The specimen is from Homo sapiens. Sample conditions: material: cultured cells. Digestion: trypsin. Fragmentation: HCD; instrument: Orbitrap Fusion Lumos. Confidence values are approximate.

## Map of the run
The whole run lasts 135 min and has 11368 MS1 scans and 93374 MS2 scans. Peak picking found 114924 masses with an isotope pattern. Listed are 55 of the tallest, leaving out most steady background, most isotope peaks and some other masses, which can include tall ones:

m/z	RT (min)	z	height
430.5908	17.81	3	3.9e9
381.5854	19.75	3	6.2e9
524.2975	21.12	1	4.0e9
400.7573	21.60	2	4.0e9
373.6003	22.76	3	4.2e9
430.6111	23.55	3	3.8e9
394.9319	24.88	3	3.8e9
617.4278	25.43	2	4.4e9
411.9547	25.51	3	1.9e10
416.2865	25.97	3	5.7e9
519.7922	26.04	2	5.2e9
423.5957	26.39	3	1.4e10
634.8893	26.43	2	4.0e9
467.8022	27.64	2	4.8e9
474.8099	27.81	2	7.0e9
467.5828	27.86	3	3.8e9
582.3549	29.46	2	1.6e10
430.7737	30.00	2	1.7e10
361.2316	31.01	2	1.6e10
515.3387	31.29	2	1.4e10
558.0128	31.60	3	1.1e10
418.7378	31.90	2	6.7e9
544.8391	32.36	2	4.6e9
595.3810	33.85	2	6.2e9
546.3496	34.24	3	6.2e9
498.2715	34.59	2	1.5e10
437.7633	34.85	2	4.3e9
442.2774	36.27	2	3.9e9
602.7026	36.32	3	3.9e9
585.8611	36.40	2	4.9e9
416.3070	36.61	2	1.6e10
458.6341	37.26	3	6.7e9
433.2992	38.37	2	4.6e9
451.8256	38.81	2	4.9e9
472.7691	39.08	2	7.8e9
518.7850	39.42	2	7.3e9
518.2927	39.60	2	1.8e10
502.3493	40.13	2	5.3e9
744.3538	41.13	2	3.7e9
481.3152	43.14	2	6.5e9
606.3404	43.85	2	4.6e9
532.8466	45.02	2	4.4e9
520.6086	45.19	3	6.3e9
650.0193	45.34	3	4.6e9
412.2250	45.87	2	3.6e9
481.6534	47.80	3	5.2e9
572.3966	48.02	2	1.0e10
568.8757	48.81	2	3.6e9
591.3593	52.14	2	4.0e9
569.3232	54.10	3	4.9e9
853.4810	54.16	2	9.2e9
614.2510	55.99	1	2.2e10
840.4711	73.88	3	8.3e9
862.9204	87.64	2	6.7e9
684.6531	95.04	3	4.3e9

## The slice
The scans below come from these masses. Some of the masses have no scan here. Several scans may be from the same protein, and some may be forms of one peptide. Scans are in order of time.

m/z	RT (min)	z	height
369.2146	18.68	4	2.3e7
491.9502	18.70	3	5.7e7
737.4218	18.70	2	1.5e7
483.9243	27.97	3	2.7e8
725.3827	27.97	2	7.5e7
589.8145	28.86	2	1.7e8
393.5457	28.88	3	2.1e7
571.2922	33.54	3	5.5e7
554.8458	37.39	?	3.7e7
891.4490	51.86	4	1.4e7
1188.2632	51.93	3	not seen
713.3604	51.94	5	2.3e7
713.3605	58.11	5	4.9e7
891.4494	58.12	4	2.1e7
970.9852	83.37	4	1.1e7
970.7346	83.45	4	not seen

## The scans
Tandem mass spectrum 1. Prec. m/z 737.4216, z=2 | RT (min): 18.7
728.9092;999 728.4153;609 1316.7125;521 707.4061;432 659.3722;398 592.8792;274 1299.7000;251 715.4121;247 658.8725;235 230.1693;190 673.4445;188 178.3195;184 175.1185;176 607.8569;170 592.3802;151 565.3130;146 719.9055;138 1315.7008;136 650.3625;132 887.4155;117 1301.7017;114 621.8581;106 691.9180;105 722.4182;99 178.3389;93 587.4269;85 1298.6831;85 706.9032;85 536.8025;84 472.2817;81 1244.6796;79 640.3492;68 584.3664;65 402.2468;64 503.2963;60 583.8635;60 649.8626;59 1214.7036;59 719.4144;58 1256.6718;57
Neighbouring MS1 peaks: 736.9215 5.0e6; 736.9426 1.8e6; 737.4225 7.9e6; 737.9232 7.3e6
Assigned peaks:
ion	m/z
y1	175.1185
y4	402.2468
y5	503.2963
y6	640.3492
y8	887.4155
b1	587.4269
b5(2+)	536.8025
b6(2+)	565.3130
b7(2+)	621.8581
b8(2+)	650.3625
prec-18(2+)	728.4153
prec-17(2+)	728.9092
whole tag	230.1693
Top candidate: [+229.1629]-K[+229.1629]SC[+57.0215]HTGLGR
Match confidence: very high, 98%
Source protein: Serotransferrin (TF, Q29443, Bos taurus), a common contaminant

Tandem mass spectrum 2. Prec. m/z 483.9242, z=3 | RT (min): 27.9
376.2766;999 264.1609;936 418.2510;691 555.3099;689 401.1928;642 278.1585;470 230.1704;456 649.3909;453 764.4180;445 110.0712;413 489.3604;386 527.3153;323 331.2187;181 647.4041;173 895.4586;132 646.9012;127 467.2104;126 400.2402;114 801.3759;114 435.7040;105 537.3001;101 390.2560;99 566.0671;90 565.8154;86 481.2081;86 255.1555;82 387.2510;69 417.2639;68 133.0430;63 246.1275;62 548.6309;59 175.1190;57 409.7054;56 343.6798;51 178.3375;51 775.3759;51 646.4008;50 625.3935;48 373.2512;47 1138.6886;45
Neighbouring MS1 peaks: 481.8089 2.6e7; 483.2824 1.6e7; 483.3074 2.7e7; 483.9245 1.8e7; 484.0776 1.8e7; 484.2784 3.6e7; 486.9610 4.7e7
Assigned peaks:
ion	m/z
y1	376.2766
y2	489.3604
y3	649.3909
y4	764.4180
y5	895.4586
b1	331.2187
b2	418.2510
b3	555.3099
b3(2+)	278.1585
b4(2+)	343.6798
b5	801.3759
b5(2+)	401.1928
b6(2+)	481.2081
b2-18	400.2402
b3-18	537.3001
a2	390.2560
a3	527.3153
imm. H	110.0712
imm. C(cam)	133.0430
whole tag	230.1704
Top candidate: [+229.1629]-TSHMDC[+57.0215]IK[+229.1629]
Match confidence: very high, 99%
Source protein: Serotransferrin (TF, Q29443, Bos taurus), a common contaminant

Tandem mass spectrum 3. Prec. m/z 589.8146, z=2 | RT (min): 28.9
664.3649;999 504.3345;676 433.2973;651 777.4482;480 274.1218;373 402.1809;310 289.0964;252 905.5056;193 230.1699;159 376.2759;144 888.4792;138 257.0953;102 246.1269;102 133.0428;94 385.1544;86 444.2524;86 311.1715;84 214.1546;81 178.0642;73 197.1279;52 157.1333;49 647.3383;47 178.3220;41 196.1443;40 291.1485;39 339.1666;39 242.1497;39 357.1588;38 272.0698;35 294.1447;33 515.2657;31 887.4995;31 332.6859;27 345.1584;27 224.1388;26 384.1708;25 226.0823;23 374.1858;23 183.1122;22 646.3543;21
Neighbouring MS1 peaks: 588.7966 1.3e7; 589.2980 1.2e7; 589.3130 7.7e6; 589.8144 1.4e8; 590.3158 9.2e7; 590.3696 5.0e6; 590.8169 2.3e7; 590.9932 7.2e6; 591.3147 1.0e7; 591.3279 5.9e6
Assigned peaks:
ion	m/z
y1	376.2759
y2	433.2973
y3	504.3345
y4	664.3649
y4(2+)	332.6859
y5	777.4482
y6	905.5056
b2	274.1218
b3	402.1809
b4	515.2657
y4-18	646.3543
y4-17	647.3383
y6-17	888.4792
b3-18	384.1708
b3-17	385.1544
a2	246.1269
a3	374.1858
internal QL-28	214.1546
internal QL	242.1497
internal C[+57.0215]Q	289.0964
internal LC[+57.0215]A	345.1584
imm. C(cam)	133.0428
whole tag	230.1699
Top candidate: LC[+57.0215]QLC[+57.0215]AGK[+229.1629]
Match confidence: very high, 99%
Source protein: Serotransferrin (TF, Q29443, Bos taurus), a common contaminant

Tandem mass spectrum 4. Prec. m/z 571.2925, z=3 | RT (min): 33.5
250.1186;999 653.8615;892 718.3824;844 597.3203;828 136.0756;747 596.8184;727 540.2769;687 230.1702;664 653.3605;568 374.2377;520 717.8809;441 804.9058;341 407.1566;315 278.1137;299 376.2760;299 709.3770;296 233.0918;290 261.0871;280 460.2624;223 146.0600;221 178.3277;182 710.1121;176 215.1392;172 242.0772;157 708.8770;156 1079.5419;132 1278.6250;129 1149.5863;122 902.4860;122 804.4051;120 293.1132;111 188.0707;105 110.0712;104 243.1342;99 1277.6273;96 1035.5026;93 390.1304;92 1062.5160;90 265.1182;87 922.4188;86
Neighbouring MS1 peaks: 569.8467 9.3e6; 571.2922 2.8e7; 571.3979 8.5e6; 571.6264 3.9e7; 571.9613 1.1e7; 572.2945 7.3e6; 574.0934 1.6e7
Assigned peaks:
ion	m/z
y1	376.2760
y4(2+)	374.2377
y6(2+)	460.2624
y7	1079.5419
y7(2+)	540.2769
y8(2+)	596.8184
y9(2+)	653.3605
y10(2+)	717.8809
b2	278.1137
b3	407.1566
y6-17	902.4860
y7-17	1062.5160
y10-18(2+)	708.8770
b2-17	261.0871
b3-17	390.1304
a2	250.1186
internal EL-28	215.1392
internal EL	243.1342
internal YE-28	265.1182
internal YE	293.1132
imm. Y	136.0756
whole tag	230.1702
y8(2+) M+1	597.3203
y9(2+) M+1	653.8615
Top candidate: NYELLC[+57.0215]GDNTRK[+229.1629]
Match confidence: very high, 99%
Source protein: Serotransferrin (TF, Q29443, Bos taurus), a common contaminant

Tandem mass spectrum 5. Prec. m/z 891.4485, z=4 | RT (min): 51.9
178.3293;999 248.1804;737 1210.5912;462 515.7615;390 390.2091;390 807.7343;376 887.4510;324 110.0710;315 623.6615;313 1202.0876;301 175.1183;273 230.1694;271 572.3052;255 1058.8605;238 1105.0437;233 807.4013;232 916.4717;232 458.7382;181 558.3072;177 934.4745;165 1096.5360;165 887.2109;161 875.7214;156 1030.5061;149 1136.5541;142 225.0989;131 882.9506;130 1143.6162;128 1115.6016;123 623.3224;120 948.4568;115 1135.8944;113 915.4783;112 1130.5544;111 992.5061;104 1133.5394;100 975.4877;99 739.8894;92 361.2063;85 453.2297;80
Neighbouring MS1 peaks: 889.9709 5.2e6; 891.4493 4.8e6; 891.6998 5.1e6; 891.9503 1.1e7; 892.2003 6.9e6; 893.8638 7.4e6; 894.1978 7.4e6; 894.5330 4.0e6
Assigned peaks:
ion	m/z
y1	175.1183
y3	390.2091
y8	948.4568
y13(2+)	934.4745
y13(3+)	623.3224
y16(2+)	1105.0437
y18(2+)	1210.5912
y18(3+)	807.4013
b6	916.4717
b6(2+)	458.7382
b7	1030.5061
b7(2+)	515.7615
b8	1143.6162
b8(2+)	572.3052
b24(3+)	1096.5360
y18-17(2+)	1202.0876
a8	1115.6016
imm. H	110.0710
whole tag	230.1694
y18(3+) M+1	807.7343
Top candidate: [+229.1629]-HSTVFDNLPNPEDRK[+229.1629]NYELLC[+57.0215]GDNTR
Match confidence: high, 90%
Source protein: Serotransferrin (TF, Q29443, Bos taurus), a common contaminant

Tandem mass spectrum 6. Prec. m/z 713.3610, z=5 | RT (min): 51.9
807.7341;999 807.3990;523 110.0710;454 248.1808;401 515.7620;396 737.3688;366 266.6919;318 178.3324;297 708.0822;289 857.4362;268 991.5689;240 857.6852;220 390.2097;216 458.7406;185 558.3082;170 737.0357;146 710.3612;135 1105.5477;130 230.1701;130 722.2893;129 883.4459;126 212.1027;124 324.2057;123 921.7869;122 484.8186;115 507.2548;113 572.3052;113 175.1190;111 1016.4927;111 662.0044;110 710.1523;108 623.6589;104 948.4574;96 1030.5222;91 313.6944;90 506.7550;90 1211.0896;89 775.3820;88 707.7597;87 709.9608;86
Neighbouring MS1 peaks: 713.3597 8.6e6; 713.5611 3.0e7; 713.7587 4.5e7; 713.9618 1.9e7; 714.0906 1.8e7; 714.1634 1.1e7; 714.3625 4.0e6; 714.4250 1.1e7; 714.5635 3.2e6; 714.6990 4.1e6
Same neutral mass as scan 5, at another charge and at about the same time. The peaks in common include scan 5's b6(2+), b7, b7(2+), b8(2+), y1, y3, y8 and y18(3+).
Assigned peaks:
ion	m/z
y1	175.1190
y3	390.2097
y6	722.2893
y8	948.4574
y16(3+)	737.0357
y18(3+)	807.3990
b6(2+)	458.7406
b7	1030.5222
b7(2+)	515.7620
b8(2+)	572.3052
b7-18(2+)	506.7550
prec-17(5+)	709.9608
imm. H	110.0710
whole tag	230.1701
b7-18(2+) M+1	507.2548
y16(3+) M+1	737.3688
y18(3+) M+1	807.7341
Top candidate: [+229.1629]-HSTVFDNLPNPEDRK[+229.1629]NYELLC[+57.0215]GDNTR
Match confidence: high, 90%
Source protein: Serotransferrin (TF, Q29443, Bos taurus), a common contaminant

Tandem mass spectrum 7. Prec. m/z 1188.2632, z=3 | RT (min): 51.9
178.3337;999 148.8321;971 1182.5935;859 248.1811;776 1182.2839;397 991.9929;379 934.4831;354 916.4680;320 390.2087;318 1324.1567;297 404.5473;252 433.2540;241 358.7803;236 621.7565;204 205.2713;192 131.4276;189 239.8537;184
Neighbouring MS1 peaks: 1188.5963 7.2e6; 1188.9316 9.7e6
Same neutral mass as scan 5, at another charge and at about the same time. The peaks in common include scan 5's b6, y3 and y13(2+).
Assigned peaks:
ion	m/z
y3	390.2087
y13(2+)	934.4831
y14(2+)	991.9929
y20(2+)	1324.1567
b6	916.4680
prec-17(3+)	1182.5935
Top candidate: [+229.1629]-HSTVFDNLPNPEDRK[+229.1629]NYELLC[+57.0215]GDNTR
Match confidence: low, 60%
Source protein: Serotransferrin (TF, Q29443, Bos taurus), a common contaminant, if the peptide is right

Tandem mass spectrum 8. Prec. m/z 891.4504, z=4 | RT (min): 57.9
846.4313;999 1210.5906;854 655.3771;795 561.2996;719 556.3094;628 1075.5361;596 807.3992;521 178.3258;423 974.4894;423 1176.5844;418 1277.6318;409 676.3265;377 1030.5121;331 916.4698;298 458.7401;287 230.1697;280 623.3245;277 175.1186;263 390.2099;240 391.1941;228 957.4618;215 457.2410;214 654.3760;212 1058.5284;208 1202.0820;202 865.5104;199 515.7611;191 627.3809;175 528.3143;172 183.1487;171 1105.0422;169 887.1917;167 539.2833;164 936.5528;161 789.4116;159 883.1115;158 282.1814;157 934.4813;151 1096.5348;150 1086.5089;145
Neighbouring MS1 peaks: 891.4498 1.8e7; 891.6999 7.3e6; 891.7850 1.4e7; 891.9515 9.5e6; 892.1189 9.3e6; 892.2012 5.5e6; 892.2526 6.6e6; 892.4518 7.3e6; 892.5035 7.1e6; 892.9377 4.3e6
The same neutral mass as scan 6, in a different charge state, but 6 min later. The peaks in common include that scan's b6(2+), b7, b7(2+), y1, y3 and y18(3+).
Assigned peaks:
ion	m/z
y1	175.1186
y3	390.2099
y13(2+)	934.4813
y13(3+)	623.3245
y16(2+)	1105.0422
y18(2+)	1210.5906
y18(3+)	807.3992
y20(3+)	883.1115
b4	654.3760
b6	916.4698
b6(2+)	458.7401
b7	1030.5121
b7(2+)	515.7611
b23(3+)	1058.5284
b24(3+)	1096.5348
y18-17(2+)	1202.0820
prec-17(4+)	887.1917
whole tag	230.1697
Top candidate: [+229.1629]-HSTVFDNLPNPEDRK[+229.1629]NYELLC[+57.0215]GDNTR
Match confidence: high, 90%
Source protein: Serotransferrin (TF, Q29443, Bos taurus), a common contaminant

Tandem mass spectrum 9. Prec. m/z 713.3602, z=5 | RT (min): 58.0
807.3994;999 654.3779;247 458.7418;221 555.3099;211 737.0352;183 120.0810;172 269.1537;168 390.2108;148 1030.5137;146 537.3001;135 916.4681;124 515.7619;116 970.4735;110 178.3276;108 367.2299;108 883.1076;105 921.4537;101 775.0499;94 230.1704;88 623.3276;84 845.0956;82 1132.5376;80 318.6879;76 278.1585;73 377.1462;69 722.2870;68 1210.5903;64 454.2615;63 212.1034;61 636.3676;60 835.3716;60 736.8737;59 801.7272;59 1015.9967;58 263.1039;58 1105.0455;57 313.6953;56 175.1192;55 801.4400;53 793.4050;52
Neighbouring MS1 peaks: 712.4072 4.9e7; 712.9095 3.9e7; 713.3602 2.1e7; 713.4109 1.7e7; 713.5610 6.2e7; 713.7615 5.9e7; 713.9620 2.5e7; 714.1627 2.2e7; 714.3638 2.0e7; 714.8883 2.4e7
Same neutral mass as scan 5, in a different charge state, but 6 min later. Shared peaks include that scan's b7, b7(2+), y1, y3, y13(3+), y16(2+), y18(2+) and y18(3+).
Assigned peaks:
ion	m/z
y1	175.1192
y3	390.2108
y6	722.2870
y7	835.3716
y13(3+)	623.3276
y16(2+)	1105.0455
y16(3+)	737.0352
y17(3+)	775.0499
y18(2+)	1210.5903
y18(3+)	807.3994
y19(3+)	845.0956
y20(3+)	883.1076
y21(3+)	921.4537
y22(3+)	970.4735
b1	367.2299
b2	454.2615
b3	555.3099
b3(2+)	278.1585
b4	654.3779
b5	801.4400
b6	916.4681
b6(2+)	458.7418
b7	1030.5137
b7(2+)	515.7619
b3-18	537.3001
b3-18(2+)	269.1537
b4-18	636.3676
b4-18(2+)	318.6879
internal PN	212.1034
internal FD	263.1039
internal FDN	377.1462
imm. F	120.0810
whole tag	230.1704
Top candidate: [+229.1629]-HSTVFDNLPNPEDRK[+229.1629]NYELLC[+57.0215]GDNTR
Match confidence: very high, 99%
Source protein: Serotransferrin (TF, Q29443, Bos taurus), a common contaminant

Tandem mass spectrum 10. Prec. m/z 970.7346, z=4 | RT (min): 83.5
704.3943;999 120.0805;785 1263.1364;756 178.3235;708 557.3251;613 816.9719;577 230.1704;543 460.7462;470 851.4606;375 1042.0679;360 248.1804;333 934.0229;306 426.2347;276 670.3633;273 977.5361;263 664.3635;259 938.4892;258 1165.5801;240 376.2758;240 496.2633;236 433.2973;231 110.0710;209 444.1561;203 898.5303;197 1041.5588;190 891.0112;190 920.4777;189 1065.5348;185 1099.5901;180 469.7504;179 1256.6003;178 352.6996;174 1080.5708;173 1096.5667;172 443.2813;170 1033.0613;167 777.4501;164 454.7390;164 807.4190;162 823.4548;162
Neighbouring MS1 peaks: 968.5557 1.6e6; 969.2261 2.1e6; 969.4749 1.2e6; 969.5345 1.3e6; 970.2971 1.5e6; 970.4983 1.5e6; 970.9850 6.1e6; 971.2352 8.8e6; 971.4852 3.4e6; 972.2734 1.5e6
Against scan 3, the neutral mass is about 2701.29 Da heavier. Shared peaks include scan 3's y1, y2, y4 and y5.
Assigned peaks:
ion	m/z
y1	376.2758
y2	433.2973
y4	664.3635
y5	777.4501
y7	1065.5348
y10(2+)	816.9719
y12(2+)	934.0229
y13(2+)	977.5361
y14(2+)	1041.5588
y18(2+)	1263.1364
b3	443.2813
b4	557.3251
b5	704.3943
b6	851.4606
b7	938.4892
b9	1096.5667
b10	1256.6003
y14-17(2+)	1033.0613
b7-18	920.4777
internal PC[+57.0215]AD	444.1561
imm. F	120.0805
whole tag	230.1704
y14(2+) M+1	1042.0679
Top candidate: [+229.1629]-AAANFFSASC[+57.0215]VPC[+57.0215]ADQSSFPK[+229.1629]LC[+57.0215]QLC[+57.0215]AGK[+229.1629]
Match confidence: very high, 99%
Source protein: Serotransferrin (TF, Q29443, Bos taurus), a common contaminant

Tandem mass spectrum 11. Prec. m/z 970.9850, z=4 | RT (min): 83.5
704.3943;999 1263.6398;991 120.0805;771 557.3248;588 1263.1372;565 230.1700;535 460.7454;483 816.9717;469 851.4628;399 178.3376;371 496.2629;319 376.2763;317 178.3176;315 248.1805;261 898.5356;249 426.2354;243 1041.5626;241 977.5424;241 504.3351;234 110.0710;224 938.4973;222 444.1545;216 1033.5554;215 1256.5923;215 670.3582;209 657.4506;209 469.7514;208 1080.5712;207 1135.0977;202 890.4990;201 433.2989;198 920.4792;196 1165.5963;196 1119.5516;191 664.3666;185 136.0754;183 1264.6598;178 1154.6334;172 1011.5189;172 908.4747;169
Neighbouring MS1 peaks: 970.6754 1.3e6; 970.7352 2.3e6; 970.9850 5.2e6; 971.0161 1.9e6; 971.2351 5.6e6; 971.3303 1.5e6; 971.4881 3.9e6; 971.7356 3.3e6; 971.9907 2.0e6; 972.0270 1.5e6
Assigned peaks:
ion	m/z
y1	376.2763
y2	433.2989
y3	504.3351
y4	664.3666
y10(2+)	816.9717
y11(2+)	890.4990
y13(2+)	977.5424
y14(2+)	1041.5626
y18(2+)	1263.1372
b4	557.3248
b5	704.3943
b6	851.4628
b7	938.4973
b10	1256.5923
b7-18	920.4792
internal PC[+57.0215]AD	444.1545
imm. F	120.0805
whole tag	230.1700
y18(2+) M+1	1263.6398
Top candidate: [+229.1629]-AAANFFSASC[+57.0215]VPC[+57.0215]ADQSSFPK[+229.1629]LC[+57.0215]QLC[+57.0215]AGK[+229.1629] as its M+1 isotope
Match confidence: high, 95%
Source protein: Serotransferrin (TF, Q29443, Bos taurus), a common contaminant

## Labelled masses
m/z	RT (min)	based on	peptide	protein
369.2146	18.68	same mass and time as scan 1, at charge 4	[+229.1629]-K[+229.1629]SC[+57.0215]HTGLGR	TF of Bos taurus, a contaminant
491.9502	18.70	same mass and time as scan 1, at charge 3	[+229.1629]-K[+229.1629]SC[+57.0215]HTGLGR	TF of Bos taurus, a contaminant
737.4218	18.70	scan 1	[+229.1629]-K[+229.1629]SC[+57.0215]HTGLGR	TF of Bos taurus, a contaminant
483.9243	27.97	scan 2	[+229.1629]-TSHMDC[+57.0215]IK[+229.1629]	TF of Bos taurus, a contaminant
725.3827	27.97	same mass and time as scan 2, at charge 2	[+229.1629]-TSHMDC[+57.0215]IK[+229.1629]	TF of Bos taurus, a contaminant
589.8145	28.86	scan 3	LC[+57.0215]QLC[+57.0215]AGK[+229.1629]	TF of Bos taurus, a contaminant
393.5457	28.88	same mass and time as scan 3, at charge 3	LC[+57.0215]QLC[+57.0215]AGK[+229.1629]	TF of Bos taurus, a contaminant
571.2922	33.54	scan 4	NYELLC[+57.0215]GDNTRK[+229.1629]	TF of Bos taurus, a contaminant
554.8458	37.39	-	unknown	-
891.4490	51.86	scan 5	[+229.1629]-HSTVFDNLPNPEDRK[+229.1629]NYELLC[+57.0215]GDNTR	TF of Bos taurus, a contaminant
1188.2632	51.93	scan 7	[+229.1629]-HSTVFDNLPNPEDRK[+229.1629]NYELLC[+57.0215]GDNTR (uncertain)	TF of Bos taurus, a contaminant, if the peptide is right
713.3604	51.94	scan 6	[+229.1629]-HSTVFDNLPNPEDRK[+229.1629]NYELLC[+57.0215]GDNTR	TF of Bos taurus, a contaminant
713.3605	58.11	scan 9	[+229.1629]-HSTVFDNLPNPEDRK[+229.1629]NYELLC[+57.0215]GDNTR	TF of Bos taurus, a contaminant
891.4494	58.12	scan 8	[+229.1629]-HSTVFDNLPNPEDRK[+229.1629]NYELLC[+57.0215]GDNTR	TF of Bos taurus, a contaminant
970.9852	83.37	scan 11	[+229.1629]-AAANFFSASC[+57.0215]VPC[+57.0215]ADQSSFPK[+229.1629]LC[+57.0215]QLC[+57.0215]AGK[+229.1629] as its M+1 isotope	TF of Bos taurus, a contaminant
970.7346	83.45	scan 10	[+229.1629]-AAANFFSASC[+57.0215]VPC[+57.0215]ADQSSFPK[+229.1629]LC[+57.0215]QLC[+57.0215]AGK[+229.1629]	TF of Bos taurus, a contaminant

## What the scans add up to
- Scans 1, 2, 3, 4, 5, 6, 8, 9, 10 and 11: 6 peptides of Serotransferrin (TF, Q29443, Bos taurus), a common contaminant. These scans cover residues 61-68, 134-142, 167-195 and 230-256 of its 704 residues. Scan 7 may belong here too.